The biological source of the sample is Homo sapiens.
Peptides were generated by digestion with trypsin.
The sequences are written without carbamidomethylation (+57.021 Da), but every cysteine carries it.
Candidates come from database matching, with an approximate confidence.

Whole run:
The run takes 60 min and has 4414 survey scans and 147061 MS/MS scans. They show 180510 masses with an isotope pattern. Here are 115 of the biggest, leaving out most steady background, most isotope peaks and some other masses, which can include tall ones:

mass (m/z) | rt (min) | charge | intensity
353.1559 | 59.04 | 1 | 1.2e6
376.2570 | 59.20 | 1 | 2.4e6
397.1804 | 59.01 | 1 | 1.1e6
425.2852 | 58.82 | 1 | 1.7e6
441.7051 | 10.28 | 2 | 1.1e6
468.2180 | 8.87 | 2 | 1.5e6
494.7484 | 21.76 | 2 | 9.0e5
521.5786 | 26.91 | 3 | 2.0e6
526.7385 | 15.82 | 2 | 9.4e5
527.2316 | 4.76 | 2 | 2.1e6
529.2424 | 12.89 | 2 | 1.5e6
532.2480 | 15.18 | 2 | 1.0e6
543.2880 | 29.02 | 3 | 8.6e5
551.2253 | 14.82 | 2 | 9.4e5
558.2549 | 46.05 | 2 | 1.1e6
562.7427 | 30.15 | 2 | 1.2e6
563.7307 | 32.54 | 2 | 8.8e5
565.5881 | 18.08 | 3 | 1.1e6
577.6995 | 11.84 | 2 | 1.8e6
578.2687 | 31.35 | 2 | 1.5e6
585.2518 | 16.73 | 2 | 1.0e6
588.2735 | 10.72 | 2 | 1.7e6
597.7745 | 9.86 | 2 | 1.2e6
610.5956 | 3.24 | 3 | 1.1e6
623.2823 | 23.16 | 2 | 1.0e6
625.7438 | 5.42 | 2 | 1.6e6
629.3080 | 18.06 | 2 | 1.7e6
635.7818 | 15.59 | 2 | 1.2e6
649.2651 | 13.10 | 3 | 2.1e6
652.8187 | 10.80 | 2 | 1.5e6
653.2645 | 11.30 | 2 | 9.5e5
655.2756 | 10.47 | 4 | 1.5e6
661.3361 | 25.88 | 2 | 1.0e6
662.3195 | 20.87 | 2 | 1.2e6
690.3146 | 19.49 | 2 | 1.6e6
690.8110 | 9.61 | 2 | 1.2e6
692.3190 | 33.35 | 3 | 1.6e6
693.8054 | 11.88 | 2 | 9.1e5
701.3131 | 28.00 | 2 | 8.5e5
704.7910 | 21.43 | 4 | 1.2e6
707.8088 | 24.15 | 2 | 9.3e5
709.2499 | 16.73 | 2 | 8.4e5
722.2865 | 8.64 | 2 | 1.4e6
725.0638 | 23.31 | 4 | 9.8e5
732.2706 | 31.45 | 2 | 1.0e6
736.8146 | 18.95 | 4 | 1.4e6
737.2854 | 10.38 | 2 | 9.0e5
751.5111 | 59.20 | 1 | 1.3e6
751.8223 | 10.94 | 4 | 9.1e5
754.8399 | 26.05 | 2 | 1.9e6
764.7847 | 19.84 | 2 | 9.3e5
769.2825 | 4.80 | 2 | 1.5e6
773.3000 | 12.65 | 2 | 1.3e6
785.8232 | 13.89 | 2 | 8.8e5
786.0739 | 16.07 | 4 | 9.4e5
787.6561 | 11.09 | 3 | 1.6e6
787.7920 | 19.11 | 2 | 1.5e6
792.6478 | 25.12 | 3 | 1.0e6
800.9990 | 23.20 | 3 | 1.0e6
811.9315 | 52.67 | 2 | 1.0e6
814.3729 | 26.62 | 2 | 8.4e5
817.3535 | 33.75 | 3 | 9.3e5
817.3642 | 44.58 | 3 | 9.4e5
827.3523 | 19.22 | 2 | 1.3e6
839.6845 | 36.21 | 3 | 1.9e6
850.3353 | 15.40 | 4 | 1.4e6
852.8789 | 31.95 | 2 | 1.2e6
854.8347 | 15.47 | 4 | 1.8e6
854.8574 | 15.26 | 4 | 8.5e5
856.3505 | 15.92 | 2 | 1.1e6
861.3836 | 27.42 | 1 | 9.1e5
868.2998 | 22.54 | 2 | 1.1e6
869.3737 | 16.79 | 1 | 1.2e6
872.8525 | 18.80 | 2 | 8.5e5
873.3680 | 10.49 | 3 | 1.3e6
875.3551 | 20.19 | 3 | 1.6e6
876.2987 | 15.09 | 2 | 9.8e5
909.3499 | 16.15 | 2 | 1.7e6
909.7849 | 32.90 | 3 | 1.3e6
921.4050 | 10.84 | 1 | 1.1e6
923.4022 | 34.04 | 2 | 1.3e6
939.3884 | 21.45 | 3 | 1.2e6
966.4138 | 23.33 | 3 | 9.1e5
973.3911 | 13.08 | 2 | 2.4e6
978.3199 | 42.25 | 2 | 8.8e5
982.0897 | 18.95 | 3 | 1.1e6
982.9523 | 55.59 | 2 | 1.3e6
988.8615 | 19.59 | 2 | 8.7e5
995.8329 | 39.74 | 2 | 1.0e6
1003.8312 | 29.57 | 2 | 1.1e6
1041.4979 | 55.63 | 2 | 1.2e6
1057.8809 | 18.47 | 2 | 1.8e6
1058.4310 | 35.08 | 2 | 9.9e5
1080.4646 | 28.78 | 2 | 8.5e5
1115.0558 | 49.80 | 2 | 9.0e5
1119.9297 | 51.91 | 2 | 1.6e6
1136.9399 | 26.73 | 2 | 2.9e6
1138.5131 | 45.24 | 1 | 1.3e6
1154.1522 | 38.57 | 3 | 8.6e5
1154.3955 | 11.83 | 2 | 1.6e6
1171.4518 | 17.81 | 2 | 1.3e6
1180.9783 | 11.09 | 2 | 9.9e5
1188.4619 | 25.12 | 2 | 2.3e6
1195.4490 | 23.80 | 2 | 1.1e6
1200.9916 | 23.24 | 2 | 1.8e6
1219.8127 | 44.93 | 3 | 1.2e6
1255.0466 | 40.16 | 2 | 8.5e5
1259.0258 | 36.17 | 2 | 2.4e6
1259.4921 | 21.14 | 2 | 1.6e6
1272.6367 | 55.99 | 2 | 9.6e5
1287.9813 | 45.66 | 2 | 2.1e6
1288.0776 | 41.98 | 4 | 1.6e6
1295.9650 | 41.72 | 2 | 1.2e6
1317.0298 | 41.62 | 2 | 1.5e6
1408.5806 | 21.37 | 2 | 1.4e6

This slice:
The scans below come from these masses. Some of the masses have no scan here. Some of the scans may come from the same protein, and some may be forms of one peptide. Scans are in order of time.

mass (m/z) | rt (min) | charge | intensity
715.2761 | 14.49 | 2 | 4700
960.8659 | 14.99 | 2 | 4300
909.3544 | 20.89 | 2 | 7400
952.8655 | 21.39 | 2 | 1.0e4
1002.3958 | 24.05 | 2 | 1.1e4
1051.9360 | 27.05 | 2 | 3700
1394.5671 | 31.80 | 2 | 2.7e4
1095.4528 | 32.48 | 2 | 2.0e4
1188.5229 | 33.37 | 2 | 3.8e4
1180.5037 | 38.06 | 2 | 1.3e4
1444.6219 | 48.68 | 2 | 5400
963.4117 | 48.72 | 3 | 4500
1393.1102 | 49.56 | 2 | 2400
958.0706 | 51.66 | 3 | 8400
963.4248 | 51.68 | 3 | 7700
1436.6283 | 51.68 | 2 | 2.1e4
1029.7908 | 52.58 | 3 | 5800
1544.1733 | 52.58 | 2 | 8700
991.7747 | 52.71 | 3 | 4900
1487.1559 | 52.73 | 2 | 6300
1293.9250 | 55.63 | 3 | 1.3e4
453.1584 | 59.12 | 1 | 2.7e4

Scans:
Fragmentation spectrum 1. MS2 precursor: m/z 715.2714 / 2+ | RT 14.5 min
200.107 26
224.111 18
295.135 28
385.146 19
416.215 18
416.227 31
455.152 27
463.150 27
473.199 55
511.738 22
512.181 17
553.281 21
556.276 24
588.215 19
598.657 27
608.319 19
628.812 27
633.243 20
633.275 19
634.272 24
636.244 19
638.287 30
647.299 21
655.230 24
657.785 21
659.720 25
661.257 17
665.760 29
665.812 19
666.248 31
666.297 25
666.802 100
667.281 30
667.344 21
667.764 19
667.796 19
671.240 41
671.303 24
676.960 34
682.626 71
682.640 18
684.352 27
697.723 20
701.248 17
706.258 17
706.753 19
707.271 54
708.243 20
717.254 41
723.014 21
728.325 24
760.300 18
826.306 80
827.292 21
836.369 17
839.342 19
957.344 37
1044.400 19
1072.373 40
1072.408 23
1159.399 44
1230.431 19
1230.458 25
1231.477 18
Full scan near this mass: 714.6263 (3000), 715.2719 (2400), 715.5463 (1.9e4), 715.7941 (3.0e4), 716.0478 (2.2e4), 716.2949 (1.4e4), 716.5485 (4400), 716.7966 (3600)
Labelled peaks:
m/z 416.227: y4
m/z 385.146: y7^2+
m/z 826.306: y8
m/z 957.344: y9
m/z 1072.373: y10
m/z 1159.399: y11
m/z 1230.458: y12
m/z 473.199: b5
m/z 661.257: b7
m/z 671.303: y7-H3PO4
m/z 728.325: y8-H3PO4
m/z 671.240: y13-NH3^2+
m/z 701.248: b8-NH3
m/z 706.258: parent-H2O^2+
m/z 706.753: parent-NH3^2+
Leading candidate: AQASDMGGES(+79.97)PGSR
Conf.: 0.98
Lower-ranked matches: none found

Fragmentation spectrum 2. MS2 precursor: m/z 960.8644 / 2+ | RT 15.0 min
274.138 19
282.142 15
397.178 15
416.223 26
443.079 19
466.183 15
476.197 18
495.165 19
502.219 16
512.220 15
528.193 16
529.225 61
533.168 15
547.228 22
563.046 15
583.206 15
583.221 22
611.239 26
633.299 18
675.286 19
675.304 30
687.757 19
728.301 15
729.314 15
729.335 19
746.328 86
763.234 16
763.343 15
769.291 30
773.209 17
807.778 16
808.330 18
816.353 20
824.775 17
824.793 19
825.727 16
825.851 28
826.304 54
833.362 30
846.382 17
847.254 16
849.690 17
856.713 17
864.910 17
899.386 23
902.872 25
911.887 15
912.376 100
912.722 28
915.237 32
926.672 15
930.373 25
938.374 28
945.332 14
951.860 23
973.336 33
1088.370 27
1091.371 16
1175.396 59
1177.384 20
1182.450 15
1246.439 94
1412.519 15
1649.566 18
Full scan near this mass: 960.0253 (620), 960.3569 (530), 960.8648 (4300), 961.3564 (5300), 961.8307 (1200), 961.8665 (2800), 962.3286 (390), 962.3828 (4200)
Labelled peaks:
m/z 416.223: y4
m/z 583.221: y5
m/z 769.291: y7
m/z 826.304: y8
m/z 973.336: y9
m/z 1088.370: y10
m/z 1175.396: y11
m/z 1246.439: y12
m/z 687.757: y13^2+
m/z 274.138: b3
m/z 476.197: b5
m/z 547.228: b6
m/z 675.286: b7
m/z 746.328: b8
m/z 833.362: b9
m/z 529.225: b6-H2O
m/z 729.314: b8-NH3
m/z 930.373: b10-H2O
m/z 911.887: parent-H3PO4^2+
m/z 951.860: parent-H2O^2+
Leading candidate: SSVDSAQASDM(+15.99)GGES(+79.97)PGSR
Conf.: 0.98
Lower-ranked matches: none found

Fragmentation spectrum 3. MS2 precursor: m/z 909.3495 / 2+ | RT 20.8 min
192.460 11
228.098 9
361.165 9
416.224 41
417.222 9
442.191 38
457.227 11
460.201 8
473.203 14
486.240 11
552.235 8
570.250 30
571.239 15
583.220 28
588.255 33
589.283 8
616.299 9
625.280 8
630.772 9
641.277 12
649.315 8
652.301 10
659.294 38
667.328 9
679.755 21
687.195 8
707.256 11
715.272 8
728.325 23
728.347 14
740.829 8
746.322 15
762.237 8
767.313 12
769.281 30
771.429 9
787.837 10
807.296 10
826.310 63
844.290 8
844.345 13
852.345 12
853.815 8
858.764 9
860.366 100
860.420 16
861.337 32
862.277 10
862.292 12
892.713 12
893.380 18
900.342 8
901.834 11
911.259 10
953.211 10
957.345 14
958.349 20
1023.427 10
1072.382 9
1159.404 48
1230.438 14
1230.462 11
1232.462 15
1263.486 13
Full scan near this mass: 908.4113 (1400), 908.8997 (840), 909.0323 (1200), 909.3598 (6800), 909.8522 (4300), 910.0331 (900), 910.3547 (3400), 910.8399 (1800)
Compared with scan 1, this peptide measures about 388.16 Da heavier. Recurring here: scan 1's y4, y8, y9, y10, y11 and y12.
Labelled peaks:
m/z 416.224: y4
m/z 583.220: y5
m/z 769.281: y7
m/z 826.310: y8
m/z 957.345: y9
m/z 1072.382: y10
m/z 1159.404: y11
m/z 1230.438: y12
m/z 679.755: y13^2+
m/z 715.272: y14^2+
m/z 460.201: b5
m/z 588.255: b6
m/z 659.294: b7
m/z 746.322: b8
m/z 630.772: y13-H3PO4^2+
m/z 767.313: y16-H3PO4^2+
m/z 807.296: y16-H2O^2+
m/z 442.191: b5-H2O
m/z 570.250: b6-H2O
m/z 571.239: b6-NH3
m/z 641.277: b7-H2O
m/z 728.325: b8-H2O
m/z 860.366: parent-H3PO4^2+
m/z 900.342: parent-H2O^2+
Leading candidate: SVDSAQASDMGGES(+79.97)PGSR
Conf.: 0.98
Lower-ranked matches: none found

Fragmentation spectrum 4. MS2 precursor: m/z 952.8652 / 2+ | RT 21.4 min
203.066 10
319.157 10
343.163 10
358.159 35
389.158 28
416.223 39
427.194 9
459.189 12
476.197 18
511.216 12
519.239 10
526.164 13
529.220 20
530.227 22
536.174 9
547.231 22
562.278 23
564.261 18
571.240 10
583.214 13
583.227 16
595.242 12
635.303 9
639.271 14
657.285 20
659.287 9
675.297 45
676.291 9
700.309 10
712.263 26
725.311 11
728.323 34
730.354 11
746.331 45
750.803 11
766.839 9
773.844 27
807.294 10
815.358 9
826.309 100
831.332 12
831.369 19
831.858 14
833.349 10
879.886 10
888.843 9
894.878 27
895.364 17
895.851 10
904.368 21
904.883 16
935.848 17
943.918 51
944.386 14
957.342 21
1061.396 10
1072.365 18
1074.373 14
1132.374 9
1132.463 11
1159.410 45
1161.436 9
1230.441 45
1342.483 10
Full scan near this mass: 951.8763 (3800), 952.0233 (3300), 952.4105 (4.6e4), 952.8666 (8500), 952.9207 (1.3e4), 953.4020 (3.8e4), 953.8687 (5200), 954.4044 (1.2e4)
Relative to scan 2, this peptide measures about 16.00 Da lighter. Shared peaks include that scan's b5, b6, b7, b8, b9, y4, y5 and y8. Shifted by that mass: that scan's y9 to 957.342, y10 to 1072.365, y11 to 1159.410, y12 to 1230.441.
Labelled peaks:
m/z 416.223: y4
m/z 583.227: y5
m/z 712.263: y6
m/z 826.309: y8
m/z 957.342: y9
m/z 1072.365: y10
m/z 1159.410: y11
m/z 1230.441: y12
m/z 476.197: b5
m/z 547.231: b6
m/z 675.297: b7
m/z 746.331: b8
m/z 833.349: b9
m/z 1132.463: y12-H3PO4
m/z 807.294: y16-H2O^2+
m/z 529.220: b6-H2O
m/z 657.285: b7-H2O
m/z 728.323: b8-H2O
m/z 815.358: b9-H2O
m/z 519.239: a6
m/z 203.066: int(DS)
Leading candidate: SSVDSAQASDMGGES(+79.97)PGSR
Conf.: 0.98
Lower-ranked matches: none found

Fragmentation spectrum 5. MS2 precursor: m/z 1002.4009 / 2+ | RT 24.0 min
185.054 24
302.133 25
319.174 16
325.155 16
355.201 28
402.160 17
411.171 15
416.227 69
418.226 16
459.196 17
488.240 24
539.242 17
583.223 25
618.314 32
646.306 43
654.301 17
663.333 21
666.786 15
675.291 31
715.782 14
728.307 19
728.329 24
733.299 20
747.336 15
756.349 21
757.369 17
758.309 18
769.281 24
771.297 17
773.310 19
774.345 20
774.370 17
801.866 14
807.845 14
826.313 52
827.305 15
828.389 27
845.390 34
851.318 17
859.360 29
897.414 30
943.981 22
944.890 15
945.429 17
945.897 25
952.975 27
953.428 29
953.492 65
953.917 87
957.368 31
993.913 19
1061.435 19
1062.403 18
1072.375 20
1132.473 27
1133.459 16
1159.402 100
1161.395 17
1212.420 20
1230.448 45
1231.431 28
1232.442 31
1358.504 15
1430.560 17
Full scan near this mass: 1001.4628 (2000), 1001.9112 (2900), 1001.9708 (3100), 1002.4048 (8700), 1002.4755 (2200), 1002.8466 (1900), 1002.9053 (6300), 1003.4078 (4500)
Compared with scan 4, this peptide measures about 99.07 Da heavier. Shared peaks include that scan's y4, y5, y8, y10, y11 and y12. Shifted by that mass: that scan's b6 to 646.306 (b7 here), b7 to 774.370 (b8 here), b8 to 845.390 (b9 here).
Labelled peaks:
m/z 319.174: y3
m/z 416.227: y4
m/z 583.223: y5
m/z 769.281: y7
m/z 826.313: y8
m/z 957.368: y9
m/z 1072.375: y10
m/z 1159.402: y11
m/z 1230.448: y12
m/z 1358.504: y13
m/z 488.240: b5
m/z 646.306: b7
m/z 774.370: b8
m/z 845.390: b9
m/z 728.329: y8-H3PO4
m/z 859.360: y9-H3PO4
m/z 1061.435: y11-H3PO4
m/z 1132.473: y12-H3PO4
m/z 1212.420: y12-H2O
m/z 355.201: b4-H2O
m/z 756.349: b8-H2O
m/z 828.389: b9-NH3
m/z 618.314: a7
m/z 953.428: parent-H3PO4^2+
m/z 302.133: int(SVD)
m/z 402.160: int(DSAQ)
Leading candidate: VSSVDSAQASDMGGES(+79.97)PGSR
Conf.: 0.99
Lower-ranked matches: none found

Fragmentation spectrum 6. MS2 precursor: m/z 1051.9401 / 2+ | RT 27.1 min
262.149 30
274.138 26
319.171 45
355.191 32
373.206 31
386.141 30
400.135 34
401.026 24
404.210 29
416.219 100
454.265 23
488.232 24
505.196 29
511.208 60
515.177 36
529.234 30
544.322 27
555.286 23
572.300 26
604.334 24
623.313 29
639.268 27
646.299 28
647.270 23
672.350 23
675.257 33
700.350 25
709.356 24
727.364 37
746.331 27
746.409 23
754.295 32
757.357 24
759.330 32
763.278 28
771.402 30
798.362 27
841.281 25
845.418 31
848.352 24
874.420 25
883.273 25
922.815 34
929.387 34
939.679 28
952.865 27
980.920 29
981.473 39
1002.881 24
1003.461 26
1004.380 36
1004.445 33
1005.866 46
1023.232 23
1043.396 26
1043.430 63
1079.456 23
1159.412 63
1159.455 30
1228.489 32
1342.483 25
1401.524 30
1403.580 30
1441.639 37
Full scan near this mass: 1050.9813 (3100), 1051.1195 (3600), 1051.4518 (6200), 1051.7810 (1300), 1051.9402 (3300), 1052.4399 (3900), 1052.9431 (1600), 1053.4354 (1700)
Labelled peaks:
m/z 262.149: y2
m/z 319.171: y3
m/z 416.219: y4
m/z 746.331: y8
m/z 1159.412: y11
m/z 952.865: y19^2+
m/z 373.206: b4
m/z 355.191: b4-H2O
m/z 454.265: b5-H2O
m/z 727.364: b8-H2O
m/z 1043.430: parent-NH3^2+
m/z 274.138: int(VSS)
Leading candidate: VVSSVDSAQAS(+79.97)DMGGESPGSR
Conf.: 0.25
Lower-ranked matches: VVSSVDSAQASDMGGES(+79.97)PGSR, 0.15

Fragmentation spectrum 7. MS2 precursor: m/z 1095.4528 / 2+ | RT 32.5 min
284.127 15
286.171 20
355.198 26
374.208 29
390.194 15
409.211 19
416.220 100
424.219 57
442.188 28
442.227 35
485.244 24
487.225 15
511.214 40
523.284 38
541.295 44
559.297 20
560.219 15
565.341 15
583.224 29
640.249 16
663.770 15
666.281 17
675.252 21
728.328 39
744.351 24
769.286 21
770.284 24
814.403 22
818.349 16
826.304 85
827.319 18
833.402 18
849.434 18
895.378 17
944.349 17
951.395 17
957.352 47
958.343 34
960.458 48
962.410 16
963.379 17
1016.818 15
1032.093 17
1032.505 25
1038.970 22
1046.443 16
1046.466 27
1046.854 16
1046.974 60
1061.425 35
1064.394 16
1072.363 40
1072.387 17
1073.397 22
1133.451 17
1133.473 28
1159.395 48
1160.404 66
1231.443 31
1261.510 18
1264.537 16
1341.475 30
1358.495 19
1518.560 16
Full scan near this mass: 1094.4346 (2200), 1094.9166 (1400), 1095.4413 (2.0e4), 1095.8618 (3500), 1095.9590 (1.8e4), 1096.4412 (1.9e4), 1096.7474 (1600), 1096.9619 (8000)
Against scan 5, the neutral mass is about 186.10 Da heavier. Shared peaks include scan 5's y4, y5, y7, y8, y9, y10, y11 and y13. Shifted by that mass: scan 5's b8 to 960.458 (b10 here).
Labelled peaks:
m/z 416.220: y4
m/z 583.224: y5
m/z 769.286: y7
m/z 826.304: y8
m/z 957.352: y9
m/z 1072.387: y10
m/z 1159.395: y11
m/z 1358.495: y13
m/z 286.171: b3
m/z 559.297: b6
m/z 960.458: b10
m/z 485.244: y5-H3PO4
m/z 728.328: y8-H3PO4
m/z 1061.425: y11-H3PO4
m/z 1341.475: y13-NH3
m/z 666.281: y14-H3PO4^2+
m/z 944.349: y19-NH3^2+
m/z 355.198: b4-H2O
m/z 442.227: b5-H2O
m/z 541.295: b6-H2O
m/z 814.403: b9-H2O
m/z 1046.466: parent-H3PO4^2+
m/z 1046.974: parent-H3PO4^2+ M+1
m/z 1073.397: y10 M+1
m/z 1160.404: y11 M+1
Leading candidate: SVVSSVDSAQASDMGGES(+79.97)PGSR
Conf.: 0.98
Lower-ranked matches: none found

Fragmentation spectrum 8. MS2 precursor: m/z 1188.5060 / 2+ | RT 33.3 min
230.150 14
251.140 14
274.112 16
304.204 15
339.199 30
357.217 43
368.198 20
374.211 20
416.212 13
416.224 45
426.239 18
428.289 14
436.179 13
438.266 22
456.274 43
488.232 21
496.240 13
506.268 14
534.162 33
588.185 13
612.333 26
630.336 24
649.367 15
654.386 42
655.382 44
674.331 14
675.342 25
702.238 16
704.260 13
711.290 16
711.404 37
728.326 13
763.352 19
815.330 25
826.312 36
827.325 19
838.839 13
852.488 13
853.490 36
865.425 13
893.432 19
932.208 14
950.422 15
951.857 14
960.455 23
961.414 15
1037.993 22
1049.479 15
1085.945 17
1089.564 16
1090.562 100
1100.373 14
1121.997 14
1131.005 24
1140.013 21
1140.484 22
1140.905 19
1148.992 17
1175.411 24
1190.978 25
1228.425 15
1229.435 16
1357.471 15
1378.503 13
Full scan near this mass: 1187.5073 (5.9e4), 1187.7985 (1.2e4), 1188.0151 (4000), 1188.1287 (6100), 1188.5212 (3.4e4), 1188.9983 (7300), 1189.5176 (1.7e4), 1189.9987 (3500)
Against scan 2, this peptide measures about 455.28 Da heavier. Recurring here: scan 2's y4, y8 and y11.
Labelled peaks:
m/z 416.224: y4
m/z 826.312: y8
m/z 1175.411: y11
m/z 357.217: b4
m/z 456.274: b5
m/z 630.336: b7
m/z 728.326: y8-H3PO4
m/z 1228.425: y12-H2O
m/z 1229.435: y12-NH3
m/z 1357.471: y13-NH3
m/z 951.857: y19-H2O^2+
m/z 961.414: y20-H3PO4^2+
m/z 339.199: b4-H2O
m/z 438.266: b5-H2O
m/z 612.333: b7-H2O
m/z 711.404: b8-H2O
m/z 230.150: a3
m/z 428.289: a5
Leading candidate: AVSVVSSVDSAQASDM(+15.99)GGES(+79.97)PGSR
Conf.: 0.75
Lower-ranked matches: none found

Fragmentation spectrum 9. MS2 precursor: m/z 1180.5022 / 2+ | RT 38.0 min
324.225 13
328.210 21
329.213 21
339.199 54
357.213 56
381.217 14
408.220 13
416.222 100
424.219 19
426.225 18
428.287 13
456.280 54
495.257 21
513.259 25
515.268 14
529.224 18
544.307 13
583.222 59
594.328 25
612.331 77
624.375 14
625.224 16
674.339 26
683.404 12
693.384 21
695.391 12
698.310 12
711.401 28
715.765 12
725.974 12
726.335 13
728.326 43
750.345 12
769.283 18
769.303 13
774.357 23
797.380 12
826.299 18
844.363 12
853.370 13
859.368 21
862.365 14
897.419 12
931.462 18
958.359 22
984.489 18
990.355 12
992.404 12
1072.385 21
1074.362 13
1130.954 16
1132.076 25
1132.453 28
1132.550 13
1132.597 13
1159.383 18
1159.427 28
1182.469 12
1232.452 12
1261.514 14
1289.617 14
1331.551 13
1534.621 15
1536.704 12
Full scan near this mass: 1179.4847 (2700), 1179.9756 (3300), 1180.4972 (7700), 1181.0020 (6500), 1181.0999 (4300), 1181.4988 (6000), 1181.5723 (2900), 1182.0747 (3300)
Against scan 7, this peptide measures about 170.10 Da heavier. The peaks in common include scan 7's y4, y5, y7, y8 and y10. Shifted by that mass: that scan's b3 to 456.280 (b5 here).
Labelled peaks:
m/z 416.222: y4
m/z 583.222: y5
m/z 769.283: y7
m/z 826.299: y8
m/z 1072.385: y10
m/z 1159.427: y11
m/z 357.213: b4
m/z 456.280: b5
m/z 931.462: b10
m/z 728.326: y8-H3PO4
m/z 859.368: y9-H3PO4
m/z 1132.453: y12-H3PO4
m/z 1331.551: y14-H3PO4
m/z 339.199: b4-H2O
m/z 612.331: b7-H2O
m/z 711.401: b8-H2O
m/z 984.489: b11-H2O
m/z 428.287: a5
Leading candidate: AVSVVSSVDSAQASDMGGES(+79.97)PGSR
Conf.: 0.90
Lower-ranked matches: none found

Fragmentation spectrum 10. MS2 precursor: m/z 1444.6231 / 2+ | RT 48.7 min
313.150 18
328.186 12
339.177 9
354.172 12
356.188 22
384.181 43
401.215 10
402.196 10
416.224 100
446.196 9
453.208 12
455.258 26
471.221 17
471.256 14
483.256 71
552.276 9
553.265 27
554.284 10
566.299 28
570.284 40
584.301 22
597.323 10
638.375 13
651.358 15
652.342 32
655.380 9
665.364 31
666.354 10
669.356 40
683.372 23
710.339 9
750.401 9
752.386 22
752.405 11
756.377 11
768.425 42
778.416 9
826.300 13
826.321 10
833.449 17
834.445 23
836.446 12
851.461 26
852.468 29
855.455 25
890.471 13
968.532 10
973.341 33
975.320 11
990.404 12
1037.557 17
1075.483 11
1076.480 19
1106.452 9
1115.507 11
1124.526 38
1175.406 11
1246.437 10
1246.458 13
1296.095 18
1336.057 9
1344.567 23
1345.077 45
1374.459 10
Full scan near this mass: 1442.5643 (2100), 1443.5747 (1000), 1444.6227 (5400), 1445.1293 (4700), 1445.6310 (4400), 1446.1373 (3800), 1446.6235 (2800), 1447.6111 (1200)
Against scan 2, the neutral mass is about 967.52 Da heavier. Shared peaks include scan 2's y4, y8, y9, y11 and y12.
Labelled peaks:
m/z 416.224: y4
m/z 826.300: y8
m/z 973.341: y9
m/z 1175.406: y11
m/z 1246.437: y12
m/z 1344.567: y27^2+
m/z 584.301: b6
m/z 683.372: b7
m/z 968.532: b10
m/z 990.404: y10-H3PO4
m/z 1336.057: y27-NH3^2+
m/z 566.299: b6-H2O
m/z 665.364: b7-H2O
m/z 666.354: b7-NH3
m/z 752.386: b8-H2O
m/z 851.461: b9-H2O
m/z 1037.557: b11-H2O
m/z 313.150: int(PTN)
m/z 483.256: int(PTNAV)
m/z 570.284: int(PTNAVS)
m/z 852.468: b9-H2O M+1
m/z 1345.077: y27^2+ M+1
Leading candidate: SIPTNAVSVVSSVDSAQASDM(+15.99)GGES(+79.97)PGSR
Conf.: 0.90
Lower-ranked matches: none found

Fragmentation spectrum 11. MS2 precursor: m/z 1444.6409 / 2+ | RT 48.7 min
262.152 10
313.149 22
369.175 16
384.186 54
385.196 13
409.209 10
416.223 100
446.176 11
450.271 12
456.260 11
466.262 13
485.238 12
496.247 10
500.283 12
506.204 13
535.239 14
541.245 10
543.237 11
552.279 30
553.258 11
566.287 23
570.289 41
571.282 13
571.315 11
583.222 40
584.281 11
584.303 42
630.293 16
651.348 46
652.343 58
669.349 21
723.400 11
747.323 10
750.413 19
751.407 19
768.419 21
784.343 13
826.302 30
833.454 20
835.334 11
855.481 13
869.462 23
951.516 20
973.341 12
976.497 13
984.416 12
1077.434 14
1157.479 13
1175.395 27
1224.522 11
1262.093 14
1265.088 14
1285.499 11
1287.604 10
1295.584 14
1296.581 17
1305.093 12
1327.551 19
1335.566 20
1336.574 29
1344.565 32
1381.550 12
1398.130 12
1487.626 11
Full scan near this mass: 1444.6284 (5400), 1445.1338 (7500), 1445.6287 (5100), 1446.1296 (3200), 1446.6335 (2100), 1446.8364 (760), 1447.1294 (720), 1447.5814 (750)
The same precursor as scan 10 and at about the same time. Recurring here: that scan's b6, y4, y8, y9, y11 and y27^2+.
Labelled peaks:
m/z 262.152: y2
m/z 416.223: y4
m/z 583.222: y5
m/z 826.302: y8
m/z 973.341: y9
m/z 1175.395: y11
m/z 1344.565: y27^2+
m/z 584.303: b6
m/z 869.462: b9
m/z 485.238: y5-H3PO4
m/z 1077.434: y11-H3PO4
m/z 1295.584: y27-H3PO4^2+
m/z 1335.566: y27-H2O^2+
m/z 496.247: b5-NH3
m/z 566.287: b6-H2O
m/z 951.516: b10-NH3
m/z 313.149: int(PTN)
m/z 384.186: int(PTNA)
m/z 570.289: int(PTNAVS)
Leading candidate: SIPTNAVSVVSSVDSAQASDM(+15.99)GGES(+79.97)PGSR
Conf.: 0.90
Lower-ranked matches: none found

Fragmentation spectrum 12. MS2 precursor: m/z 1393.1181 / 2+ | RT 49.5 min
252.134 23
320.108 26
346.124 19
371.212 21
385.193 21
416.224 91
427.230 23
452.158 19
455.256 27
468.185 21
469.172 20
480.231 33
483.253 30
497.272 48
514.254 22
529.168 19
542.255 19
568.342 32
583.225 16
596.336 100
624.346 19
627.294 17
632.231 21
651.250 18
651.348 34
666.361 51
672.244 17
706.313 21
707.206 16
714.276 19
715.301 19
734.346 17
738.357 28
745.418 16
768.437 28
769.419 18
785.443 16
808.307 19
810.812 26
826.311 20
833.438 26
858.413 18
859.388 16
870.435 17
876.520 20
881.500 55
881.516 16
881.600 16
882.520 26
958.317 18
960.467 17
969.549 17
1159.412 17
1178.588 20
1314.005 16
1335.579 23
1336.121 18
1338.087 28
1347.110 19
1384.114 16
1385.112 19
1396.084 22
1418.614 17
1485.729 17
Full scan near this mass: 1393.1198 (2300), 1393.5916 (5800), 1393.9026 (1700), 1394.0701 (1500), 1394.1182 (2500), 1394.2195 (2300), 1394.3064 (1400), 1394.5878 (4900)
Against scan 9, this peptide measures about 425.23 Da heavier. Recurring here: that scan's y4, y5, y8 and y11. Moved by the same mass: scan 9's b5 to 881.516 (b9 here).
Labelled peaks:
m/z 416.224: y4
m/z 583.225: y5
m/z 826.311: y8
m/z 1159.412: y11
m/z 497.272: b5
m/z 596.336: b6
m/z 881.516: b9
m/z 808.307: y8-H2O
m/z 859.388: y9-H3PO4
m/z 1418.614: y15-H3PO4
m/z 1384.114: parent-H2O^2+
Leading candidate: IPTNAVSVVSSVDSAQASDMGGES(+79.97)PGSR
Conf.: 0.90
Lower-ranked matches: none found

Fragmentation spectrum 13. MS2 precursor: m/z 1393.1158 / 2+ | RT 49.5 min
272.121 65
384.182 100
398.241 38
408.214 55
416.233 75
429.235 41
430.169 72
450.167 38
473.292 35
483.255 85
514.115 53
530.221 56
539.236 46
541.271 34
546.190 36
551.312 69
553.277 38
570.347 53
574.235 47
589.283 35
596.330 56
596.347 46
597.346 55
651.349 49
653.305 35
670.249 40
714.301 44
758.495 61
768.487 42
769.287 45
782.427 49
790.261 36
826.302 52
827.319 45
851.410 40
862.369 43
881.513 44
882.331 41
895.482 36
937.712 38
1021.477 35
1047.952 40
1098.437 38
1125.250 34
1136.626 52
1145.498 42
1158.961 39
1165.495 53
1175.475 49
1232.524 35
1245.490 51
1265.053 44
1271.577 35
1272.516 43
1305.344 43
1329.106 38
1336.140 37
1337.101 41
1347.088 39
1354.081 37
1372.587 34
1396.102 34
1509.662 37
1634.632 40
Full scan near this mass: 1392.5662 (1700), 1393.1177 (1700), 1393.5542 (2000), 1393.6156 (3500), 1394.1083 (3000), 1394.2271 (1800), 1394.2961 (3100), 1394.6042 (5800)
Same precursor as scan 12 and at about the same time. Shared peaks include scan 12's b6, b9, y4 and y8.
Labelled peaks:
m/z 416.233: y4
m/z 769.287: y7
m/z 826.302: y8
m/z 596.347: b6
m/z 782.427: b8
m/z 881.513: b9
m/z 1136.626: b12-H2O
Leading candidate: IPTNAVSVVSSVDSAQASDMGGES(+79.97)PGSR
Conf.: 0.55
Lower-ranked matches: none found

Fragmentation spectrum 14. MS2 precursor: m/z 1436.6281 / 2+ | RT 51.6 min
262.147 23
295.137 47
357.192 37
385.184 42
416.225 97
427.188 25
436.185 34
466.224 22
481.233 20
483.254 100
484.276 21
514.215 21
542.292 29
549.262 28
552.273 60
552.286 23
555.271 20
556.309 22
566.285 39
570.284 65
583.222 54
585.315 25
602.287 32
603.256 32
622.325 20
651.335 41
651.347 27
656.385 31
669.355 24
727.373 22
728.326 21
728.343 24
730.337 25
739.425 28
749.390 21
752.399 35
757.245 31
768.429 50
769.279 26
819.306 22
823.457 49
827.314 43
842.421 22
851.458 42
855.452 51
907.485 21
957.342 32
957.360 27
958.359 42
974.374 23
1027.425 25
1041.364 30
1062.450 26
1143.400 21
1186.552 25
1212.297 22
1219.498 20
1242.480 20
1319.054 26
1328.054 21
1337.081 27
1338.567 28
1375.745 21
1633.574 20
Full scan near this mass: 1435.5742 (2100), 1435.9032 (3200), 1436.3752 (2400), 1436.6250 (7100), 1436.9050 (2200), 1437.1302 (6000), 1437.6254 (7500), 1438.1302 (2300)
Compared with scan 11, the neutral mass is about 16.03 Da lighter. The peaks in common include that scan's y2, y4 and y5.
Labelled peaks:
m/z 262.147: y2
m/z 416.225: y4
m/z 583.222: y5
m/z 769.279: y7
m/z 957.342: y9
m/z 728.326: y8-H3PO4
m/z 974.374: y10-H3PO4
m/z 1328.054: y27-NH3^2+
m/z 566.285: b6-H2O
m/z 752.399: b8-H2O
m/z 851.458: b9-H2O
Leading candidate: SIPTNAVSVVSSVDSAQASDMGGES(+79.97)PGSR
Conf.: 0.60
Lower-ranked matches: none found

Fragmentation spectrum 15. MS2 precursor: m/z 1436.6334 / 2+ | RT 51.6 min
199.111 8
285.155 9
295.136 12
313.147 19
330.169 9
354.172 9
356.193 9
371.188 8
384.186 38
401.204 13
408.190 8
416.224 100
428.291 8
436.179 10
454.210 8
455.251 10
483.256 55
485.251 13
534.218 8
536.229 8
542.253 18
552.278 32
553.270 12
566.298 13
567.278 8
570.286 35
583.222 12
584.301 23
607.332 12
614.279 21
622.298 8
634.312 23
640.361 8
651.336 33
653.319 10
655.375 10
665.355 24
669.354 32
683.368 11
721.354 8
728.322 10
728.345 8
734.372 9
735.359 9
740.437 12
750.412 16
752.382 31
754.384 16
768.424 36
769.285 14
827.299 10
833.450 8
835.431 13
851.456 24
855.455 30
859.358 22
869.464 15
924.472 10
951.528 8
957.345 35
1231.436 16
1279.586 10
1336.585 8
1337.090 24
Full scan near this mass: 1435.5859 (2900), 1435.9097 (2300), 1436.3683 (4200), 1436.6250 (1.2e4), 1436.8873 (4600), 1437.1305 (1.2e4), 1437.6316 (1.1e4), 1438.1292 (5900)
Relative to scan 10, the neutral mass is about 15.98 Da lighter. Shared peaks include scan 10's b6, b7 and y4. Moved by the same mass, divided by the ion's charge: scan 10's y9 to 957.345, y27^2+ to 1336.585.
Labelled peaks:
m/z 416.224: y4
m/z 583.222: y5
m/z 769.285: y7
m/z 957.345: y9
m/z 1336.585: y27^2+
m/z 584.301: b6
m/z 683.368: b7
m/z 869.464: b9
m/z 728.322: y8-H3PO4
m/z 567.278: b6-NH3
m/z 665.355: b7-H2O
m/z 851.456: b9-H2O
m/z 655.375: a7
m/z 285.155: int(NAV)
m/z 295.136: int(PTN-H2O)
m/z 313.147: int(PTN)
m/z 384.186: int(PTNA)
m/z 483.256: int(PTNAV)
m/z 570.286: int(PTNAVS)
m/z 1337.090: y27^2+ M+1
Leading candidate: SIPTNAVSVVSSVDSAQASDMGGES(+79.97)PGSR
Conf.: 0.90
Lower-ranked matches: none found

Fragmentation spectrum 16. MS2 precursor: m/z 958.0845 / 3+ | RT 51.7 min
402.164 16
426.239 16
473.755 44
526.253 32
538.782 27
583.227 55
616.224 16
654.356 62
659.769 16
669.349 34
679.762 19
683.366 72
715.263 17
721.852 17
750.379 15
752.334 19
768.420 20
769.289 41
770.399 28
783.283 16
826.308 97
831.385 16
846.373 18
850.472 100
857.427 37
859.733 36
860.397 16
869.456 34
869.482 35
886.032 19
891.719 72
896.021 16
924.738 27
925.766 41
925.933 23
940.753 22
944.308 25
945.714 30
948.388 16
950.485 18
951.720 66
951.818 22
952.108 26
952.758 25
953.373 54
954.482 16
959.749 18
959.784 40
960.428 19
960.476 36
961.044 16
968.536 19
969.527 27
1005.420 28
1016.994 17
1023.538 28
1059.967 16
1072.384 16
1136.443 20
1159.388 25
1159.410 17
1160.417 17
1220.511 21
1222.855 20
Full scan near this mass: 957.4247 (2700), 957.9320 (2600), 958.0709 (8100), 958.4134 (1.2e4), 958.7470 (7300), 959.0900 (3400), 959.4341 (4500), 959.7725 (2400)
Same neutral mass as scan 15, in a different charge state and at about the same time. Recurring here: scan 15's b7, b9, y5 and y7.
Labelled peaks:
m/z 583.227: y5
m/z 769.289: y7
m/z 826.308: y8
m/z 1072.384: y10
m/z 1159.410: y11
m/z 679.762: y13^2+
m/z 715.263: y14^2+
m/z 683.366: b7
m/z 770.399: b8
m/z 869.482: b9
m/z 968.536: b10
m/z 952.108: parent-H2O^3+
m/z 402.164: int(DSAQ)
m/z 1160.417: y11 M+1
Leading candidate: SIPTNAVSVVSSVDSAQASDMGGES(+79.97)PGSR
Conf.: 0.75
Lower-ranked matches: SIPTNAVSVVSSVDSAQASDMGGESPGS(+79.97)R, 0.10

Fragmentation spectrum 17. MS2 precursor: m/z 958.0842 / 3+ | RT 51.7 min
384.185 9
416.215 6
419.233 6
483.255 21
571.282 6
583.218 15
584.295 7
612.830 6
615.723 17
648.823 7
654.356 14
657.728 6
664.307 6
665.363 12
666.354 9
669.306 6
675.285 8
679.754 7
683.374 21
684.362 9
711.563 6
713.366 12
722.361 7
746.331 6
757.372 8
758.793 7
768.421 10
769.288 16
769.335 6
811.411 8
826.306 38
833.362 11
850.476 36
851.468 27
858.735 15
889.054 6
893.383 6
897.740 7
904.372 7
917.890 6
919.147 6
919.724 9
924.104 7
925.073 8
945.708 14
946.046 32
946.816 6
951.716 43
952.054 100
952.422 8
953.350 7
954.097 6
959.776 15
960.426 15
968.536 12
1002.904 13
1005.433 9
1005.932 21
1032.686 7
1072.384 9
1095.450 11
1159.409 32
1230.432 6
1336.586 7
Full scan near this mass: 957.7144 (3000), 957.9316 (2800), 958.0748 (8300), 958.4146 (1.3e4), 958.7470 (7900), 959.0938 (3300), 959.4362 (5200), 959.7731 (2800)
The same neutral mass as scan 15, in a different charge state and at about the same time. Shared peaks include that scan's b6, b7, y5, y7 and y27^2+.
Labelled peaks:
m/z 583.218: y5
m/z 769.288: y7
m/z 826.306: y8
m/z 1072.384: y10
m/z 1159.409: y11
m/z 1230.432: y12
m/z 615.723: y12^2+
m/z 679.754: y13^2+
m/z 758.793: y15^2+
m/z 1095.450: y22^2+
m/z 1336.586: y27^2+
m/z 584.295: b6
m/z 683.374: b7
m/z 968.536: b10
m/z 665.363: b7-H2O
m/z 666.354: b7-NH3
m/z 851.468: b9-H2O
m/z 952.422: parent-NH3^3+
m/z 384.185: int(PTNA)
m/z 483.255: int(PTNAV)
Leading candidate: SIPTNAVSVVSSVDSAQASDMGGES(+79.97)PGSR
Conf.: 0.80
Lower-ranked matches: SIPTNAVSVVSSVDSAQASDMGGESPGS(+79.97)R, 0.10

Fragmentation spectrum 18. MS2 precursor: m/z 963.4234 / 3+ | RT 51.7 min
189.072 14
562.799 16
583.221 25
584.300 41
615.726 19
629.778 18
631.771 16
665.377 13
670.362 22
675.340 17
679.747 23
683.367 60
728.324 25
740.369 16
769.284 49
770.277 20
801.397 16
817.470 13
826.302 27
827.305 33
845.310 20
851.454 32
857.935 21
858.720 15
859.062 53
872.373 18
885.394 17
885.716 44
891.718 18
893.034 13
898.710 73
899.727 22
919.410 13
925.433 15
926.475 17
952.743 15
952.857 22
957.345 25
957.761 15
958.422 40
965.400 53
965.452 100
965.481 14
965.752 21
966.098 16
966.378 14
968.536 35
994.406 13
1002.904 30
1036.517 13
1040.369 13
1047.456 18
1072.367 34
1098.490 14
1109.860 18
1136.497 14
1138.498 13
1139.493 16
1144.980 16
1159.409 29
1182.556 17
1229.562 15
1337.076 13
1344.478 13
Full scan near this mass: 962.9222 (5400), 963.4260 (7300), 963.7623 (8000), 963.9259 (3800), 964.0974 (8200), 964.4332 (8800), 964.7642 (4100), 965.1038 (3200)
The same neutral mass as scan 10, at another charge, but 3 min later. Recurring here: scan 10's b6, b7, b10 and y8.
Labelled peaks:
m/z 583.221: y5
m/z 769.284: y7
m/z 826.302: y8
m/z 584.300: b6
m/z 683.367: b7
m/z 968.536: b10
m/z 728.324: y8-H3PO4
m/z 851.454: b9-H2O
Leading candidate: SIPTNAVSVVSSVDSAQASDM(+15.99)GGES(+79.97)PGSR
Conf.: 0.50
Lower-ranked matches: SIPTNAVSVVSSVDSAQASDM(+15.99)GGESPGS(+79.97)R, 0.10

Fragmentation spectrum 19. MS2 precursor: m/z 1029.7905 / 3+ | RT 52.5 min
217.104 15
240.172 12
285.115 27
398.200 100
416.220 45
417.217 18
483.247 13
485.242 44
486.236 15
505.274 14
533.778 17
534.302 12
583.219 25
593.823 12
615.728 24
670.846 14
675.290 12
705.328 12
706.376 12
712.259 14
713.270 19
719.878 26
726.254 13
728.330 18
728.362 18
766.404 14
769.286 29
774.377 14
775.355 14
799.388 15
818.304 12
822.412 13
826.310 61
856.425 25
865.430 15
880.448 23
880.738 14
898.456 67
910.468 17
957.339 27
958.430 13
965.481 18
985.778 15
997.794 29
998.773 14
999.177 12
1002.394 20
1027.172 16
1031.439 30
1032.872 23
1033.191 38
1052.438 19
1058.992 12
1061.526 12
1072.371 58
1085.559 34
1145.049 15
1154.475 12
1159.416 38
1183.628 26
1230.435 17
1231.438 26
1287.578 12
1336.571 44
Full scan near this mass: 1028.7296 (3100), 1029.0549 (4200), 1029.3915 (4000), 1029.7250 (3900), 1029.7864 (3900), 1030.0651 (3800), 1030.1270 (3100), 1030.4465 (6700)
Compared with scan 15, the neutral mass is about 215.10 Da heavier. Shared peaks include that scan's y5, y7, y9 and y27^2+. Moved by the same mass: that scan's b6 to 799.388 (b8 here), b7 to 898.456 (b9 here).
Labelled peaks:
m/z 583.219: y5
m/z 712.259: y6
m/z 769.286: y7
m/z 826.310: y8
m/z 957.339: y9
m/z 1072.371: y10
m/z 1159.416: y11
m/z 1230.435: y12
m/z 615.728: y12^2+
m/z 1002.394: y20^2+
m/z 1336.571: y27^2+
m/z 416.220: b4
m/z 728.362: b7
m/z 799.388: b8
m/z 898.456: b9
m/z 1183.628: b12
m/z 485.242: y5-H3PO4
m/z 728.330: y8-H3PO4
m/z 1287.578: y27-H3PO4^2+
m/z 285.115: b3-H2O
m/z 398.200: b4-H2O
m/z 880.448: b9-H2O
m/z 1231.438: y12 M+1
Leading candidate: NTSIPTNAVSVVSSVDSAQASDMGGES(+79.97)PGSR
Conf.: 0.80
Lower-ranked matches: NTSIPTNAVSVVSSVDSAQASDMGGESPGS(+79.97)R, 0.10

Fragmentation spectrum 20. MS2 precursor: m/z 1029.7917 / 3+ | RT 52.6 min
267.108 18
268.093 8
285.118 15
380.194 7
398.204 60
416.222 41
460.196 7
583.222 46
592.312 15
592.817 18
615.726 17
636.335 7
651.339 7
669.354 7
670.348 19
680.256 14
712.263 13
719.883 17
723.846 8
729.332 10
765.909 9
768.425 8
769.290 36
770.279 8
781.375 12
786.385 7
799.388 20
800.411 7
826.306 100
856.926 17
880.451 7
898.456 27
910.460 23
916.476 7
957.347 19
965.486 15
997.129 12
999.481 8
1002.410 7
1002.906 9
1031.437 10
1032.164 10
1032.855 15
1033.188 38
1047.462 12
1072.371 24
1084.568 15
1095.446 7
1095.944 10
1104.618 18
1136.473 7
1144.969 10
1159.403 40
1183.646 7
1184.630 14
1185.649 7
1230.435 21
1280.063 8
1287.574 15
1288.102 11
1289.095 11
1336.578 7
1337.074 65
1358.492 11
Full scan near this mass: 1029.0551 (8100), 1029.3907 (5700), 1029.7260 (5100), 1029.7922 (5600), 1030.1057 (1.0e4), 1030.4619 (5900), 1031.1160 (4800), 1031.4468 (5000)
Relative to scan 15, the neutral mass is about 215.10 Da heavier. The peaks in common include that scan's y5, y7, y9 and y27^2+. Shifted by that mass: scan 15's b6 to 799.388 (b8 here), b7 to 898.456 (b9 here), b9 to 1084.568 (b11 here).
Labelled peaks:
m/z 583.222: y5
m/z 712.263: y6
m/z 769.290: y7
m/z 826.306: y8
m/z 957.347: y9
m/z 1072.371: y10
m/z 1159.403: y11
m/z 1230.435: y12
m/z 615.726: y12^2+
m/z 1358.492: y13
m/z 1002.410: y20^2+
m/z 1095.446: y22^2+
m/z 1144.969: y23^2+
m/z 1336.578: y27^2+
m/z 416.222: b4
m/z 799.388: b8
m/z 898.456: b9
m/z 1084.568: b11
m/z 1183.646: b12
m/z 1136.473: y23-NH3^2+
m/z 1287.574: y27-H3PO4^2+
m/z 285.118: b3-H2O
m/z 398.204: b4-H2O
m/z 781.375: b8-H2O
m/z 880.451: b9-H2O
m/z 997.129: parent-H3PO4^3+
m/z 1002.906: y20^2+ M+1
m/z 1095.944: y22^2+ M+1
Leading candidate: NTSIPTNAVSVVSSVDSAQASDMGGES(+79.97)PGSR
Conf.: 0.90
Lower-ranked matches: none found

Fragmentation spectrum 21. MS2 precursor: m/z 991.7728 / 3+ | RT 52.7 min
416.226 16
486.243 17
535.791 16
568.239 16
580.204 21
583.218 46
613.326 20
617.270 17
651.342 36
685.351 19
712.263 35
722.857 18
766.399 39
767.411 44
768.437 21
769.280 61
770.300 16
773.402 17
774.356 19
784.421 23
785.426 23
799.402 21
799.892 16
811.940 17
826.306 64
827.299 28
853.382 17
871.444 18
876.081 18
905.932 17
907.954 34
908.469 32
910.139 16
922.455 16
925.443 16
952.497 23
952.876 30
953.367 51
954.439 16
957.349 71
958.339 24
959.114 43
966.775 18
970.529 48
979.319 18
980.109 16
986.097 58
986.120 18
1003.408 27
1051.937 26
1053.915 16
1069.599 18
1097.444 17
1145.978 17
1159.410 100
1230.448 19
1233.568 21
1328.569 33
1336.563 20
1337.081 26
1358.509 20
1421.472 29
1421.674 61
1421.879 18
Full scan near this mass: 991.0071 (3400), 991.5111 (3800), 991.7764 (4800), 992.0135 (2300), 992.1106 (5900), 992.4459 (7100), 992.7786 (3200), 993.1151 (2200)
Against scan 15, the neutral mass is about 101.04 Da heavier. Recurring here: scan 15's y4, y5, y7, y9 and y27^2+. Shifted by that mass: that scan's b6 to 685.351 (b7 here), b7 to 784.421 (b8 here), b9 to 970.529 (b10 here).
Labelled peaks:
m/z 416.226: y4
m/z 583.218: y5
m/z 712.263: y6
m/z 769.280: y7
m/z 826.306: y8
m/z 957.349: y9
m/z 1159.410: y11
m/z 580.204: y11^2+
m/z 1230.448: y12
m/z 1358.509: y13
m/z 952.876: y19^2+
m/z 1051.937: y21^2+
m/z 1336.563: y27^2+
m/z 685.351: b7
m/z 784.421: b8
m/z 871.444: b9
m/z 970.529: b10
m/z 1069.599: b11
m/z 766.399: b8-H2O
m/z 952.497: b10-H2O
m/z 959.114: parent-H3PO4^3+
m/z 986.097: parent-NH3^3+
m/z 785.426: b8 M+1
Leading candidate: TSIPTNAVSVVSSVDSAQASDMGGES(+79.97)PGSR
Conf.: 0.98
Lower-ranked matches: none found

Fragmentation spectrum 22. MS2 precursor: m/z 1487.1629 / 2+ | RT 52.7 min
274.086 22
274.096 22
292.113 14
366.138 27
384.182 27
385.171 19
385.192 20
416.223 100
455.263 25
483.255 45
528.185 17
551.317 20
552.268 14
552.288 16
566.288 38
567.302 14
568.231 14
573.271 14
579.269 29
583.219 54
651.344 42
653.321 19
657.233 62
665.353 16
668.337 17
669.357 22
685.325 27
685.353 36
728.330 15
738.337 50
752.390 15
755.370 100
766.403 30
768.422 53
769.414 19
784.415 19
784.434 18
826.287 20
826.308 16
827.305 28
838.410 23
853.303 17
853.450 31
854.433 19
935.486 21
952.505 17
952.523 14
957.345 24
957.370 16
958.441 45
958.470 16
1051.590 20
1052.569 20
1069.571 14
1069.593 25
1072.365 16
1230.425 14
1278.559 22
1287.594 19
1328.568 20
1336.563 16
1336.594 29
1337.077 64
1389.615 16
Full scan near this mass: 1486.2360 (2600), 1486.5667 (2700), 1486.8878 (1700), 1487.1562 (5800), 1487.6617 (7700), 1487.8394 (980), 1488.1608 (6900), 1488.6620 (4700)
Same neutral mass as scan 21, at another charge and at about the same time. Shared peaks include scan 21's b7, b8, b11, y4, y5, y8, y9 and y12.
Labelled peaks:
m/z 416.223: y4
m/z 583.219: y5
m/z 826.308: y8
m/z 957.345: y9
m/z 1072.365: y10
m/z 1230.425: y12
m/z 1336.594: y27^2+
m/z 685.353: b7
m/z 784.415: b8
m/z 1069.593: b11
m/z 728.330: y8-H3PO4
m/z 1287.594: y27-H3PO4^2+
m/z 668.337: b7-NH3
m/z 766.403: b8-H2O
m/z 853.450: b9-H2O
m/z 854.433: b9-NH3
m/z 952.505: b10-H2O
m/z 1051.590: b11-H2O
m/z 1052.569: b11-NH3
m/z 483.255: int(PTNAV)
Leading candidate: TSIPTNAVSVVSSVDSAQASDMGGES(+79.97)PGSR
Conf.: 0.90
Lower-ranked matches: none found

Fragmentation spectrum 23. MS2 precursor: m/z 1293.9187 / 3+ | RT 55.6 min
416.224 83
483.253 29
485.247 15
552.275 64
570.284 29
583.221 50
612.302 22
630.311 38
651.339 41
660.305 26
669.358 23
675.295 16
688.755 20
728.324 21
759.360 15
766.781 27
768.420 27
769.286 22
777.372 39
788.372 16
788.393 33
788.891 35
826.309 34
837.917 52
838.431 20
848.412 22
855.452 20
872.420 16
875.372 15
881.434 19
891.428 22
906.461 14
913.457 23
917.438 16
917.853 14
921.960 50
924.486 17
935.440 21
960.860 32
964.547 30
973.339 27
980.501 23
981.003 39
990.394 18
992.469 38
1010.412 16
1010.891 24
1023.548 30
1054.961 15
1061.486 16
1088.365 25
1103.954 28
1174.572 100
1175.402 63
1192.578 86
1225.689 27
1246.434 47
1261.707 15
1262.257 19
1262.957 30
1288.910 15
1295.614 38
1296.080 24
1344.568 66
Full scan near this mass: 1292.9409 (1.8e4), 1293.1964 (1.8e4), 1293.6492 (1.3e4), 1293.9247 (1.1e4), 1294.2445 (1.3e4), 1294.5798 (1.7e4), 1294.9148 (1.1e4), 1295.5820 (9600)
Against scan 11, this peptide measures about 991.47 Da heavier. Shared peaks include scan 11's y4, y5, y8, y9, y11 and y27^2+.
Labelled peaks:
m/z 416.224: y4
m/z 583.221: y5
m/z 769.286: y7
m/z 826.309: y8
m/z 973.339: y9
m/z 1088.365: y10
m/z 1175.402: y11
m/z 1246.434: y12
m/z 766.781: y15^2+
m/z 960.860: y19^2+
m/z 1010.412: y20^2+
m/z 1344.568: y27^2+
m/z 630.311: b7
m/z 777.372: b8
m/z 891.428: b9
m/z 992.469: b10
m/z 1192.578: b12
m/z 485.247: y5-H3PO4
m/z 728.324: y8-H3PO4
m/z 875.372: y9-H3PO4
m/z 990.394: y10-H3PO4
m/z 612.302: b7-H2O
m/z 759.360: b8-H2O
m/z 1061.486: b11-H2O
m/z 1174.572: b12-H2O
m/z 483.253: int(PTNAV)
m/z 570.284: int(PTNAVS)
Leading candidate: SAVSPSTFNTSIPTNAVSVVSSVDSAQASDM(+15.99)GGES(+79.97)PGSR
Conf.: 0.90
Lower-ranked matches: none found

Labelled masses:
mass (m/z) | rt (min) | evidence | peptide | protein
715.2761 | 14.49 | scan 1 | AQASDMGGES(+79.97)PGSR | LRBA
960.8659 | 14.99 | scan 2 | SSVDSAQASDM(+15.99)GGES(+79.97)PGSR | LRBA
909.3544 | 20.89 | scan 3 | SVDSAQASDMGGES(+79.97)PGSR | LRBA
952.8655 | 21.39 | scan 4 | SSVDSAQASDMGGES(+79.97)PGSR | LRBA
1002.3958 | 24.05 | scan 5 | VSSVDSAQASDMGGES(+79.97)PGSR | LRBA
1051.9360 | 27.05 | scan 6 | VVSSVDSAQAS(+79.97)DMGGESPGSR (only a guess) | LRBA, if the peptide is right
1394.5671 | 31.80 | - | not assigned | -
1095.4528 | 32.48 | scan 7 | SVVSSVDSAQASDMGGES(+79.97)PGSR | LRBA
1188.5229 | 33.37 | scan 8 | AVSVVSSVDSAQASDM(+15.99)GGES(+79.97)PGSR (uncertain) | LRBA, if the peptide is right
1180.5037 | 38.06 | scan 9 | AVSVVSSVDSAQASDMGGES(+79.97)PGSR | LRBA
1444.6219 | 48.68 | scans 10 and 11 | SIPTNAVSVVSSVDSAQASDM(+15.99)GGES(+79.97)PGSR | LRBA
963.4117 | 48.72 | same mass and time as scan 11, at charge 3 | SIPTNAVSVVSSVDSAQASDM(+15.99)GGES(+79.97)PGSR | LRBA
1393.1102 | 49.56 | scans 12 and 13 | IPTNAVSVVSSVDSAQASDMGGES(+79.97)PGSR | LRBA
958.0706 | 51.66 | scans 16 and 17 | SIPTNAVSVVSSVDSAQASDMGGES(+79.97)PGSR (site uncertain) | LRBA
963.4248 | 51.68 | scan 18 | SIPTNAVSVVSSVDSAQASDM(+15.99)GGES(+79.97)PGSR (uncertain) | LRBA, if the peptide is right
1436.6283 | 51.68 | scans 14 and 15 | SIPTNAVSVVSSVDSAQASDMGGES(+79.97)PGSR | LRBA
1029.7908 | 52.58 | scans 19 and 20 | NTSIPTNAVSVVSSVDSAQASDMGGES(+79.97)PGSR | LRBA
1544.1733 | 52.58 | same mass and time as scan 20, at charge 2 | NTSIPTNAVSVVSSVDSAQASDMGGES(+79.97)PGSR | LRBA
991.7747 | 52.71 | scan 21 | TSIPTNAVSVVSSVDSAQASDMGGES(+79.97)PGSR | LRBA
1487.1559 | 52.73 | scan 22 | TSIPTNAVSVVSSVDSAQASDMGGES(+79.97)PGSR | LRBA
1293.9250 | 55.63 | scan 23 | SAVSPSTFNTSIPTNAVSVVSSVDSAQASDM(+15.99)GGES(+79.97)PGSR | LRBA
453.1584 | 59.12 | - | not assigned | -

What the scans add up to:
- Scans 1, 2, 3, 4, 5, 7, 9, 10, 11, 12, 15, 16, 17, 19, 20, 21, 22 and 23: 11 peptides of Lipopolysaccharide-responsive and beige-like anchor protein (LRBA, P50851). These scans cover residues 1733-1771 of its 2863 residues. Scans 6, 8, 13, 14 and 18 may belong here too.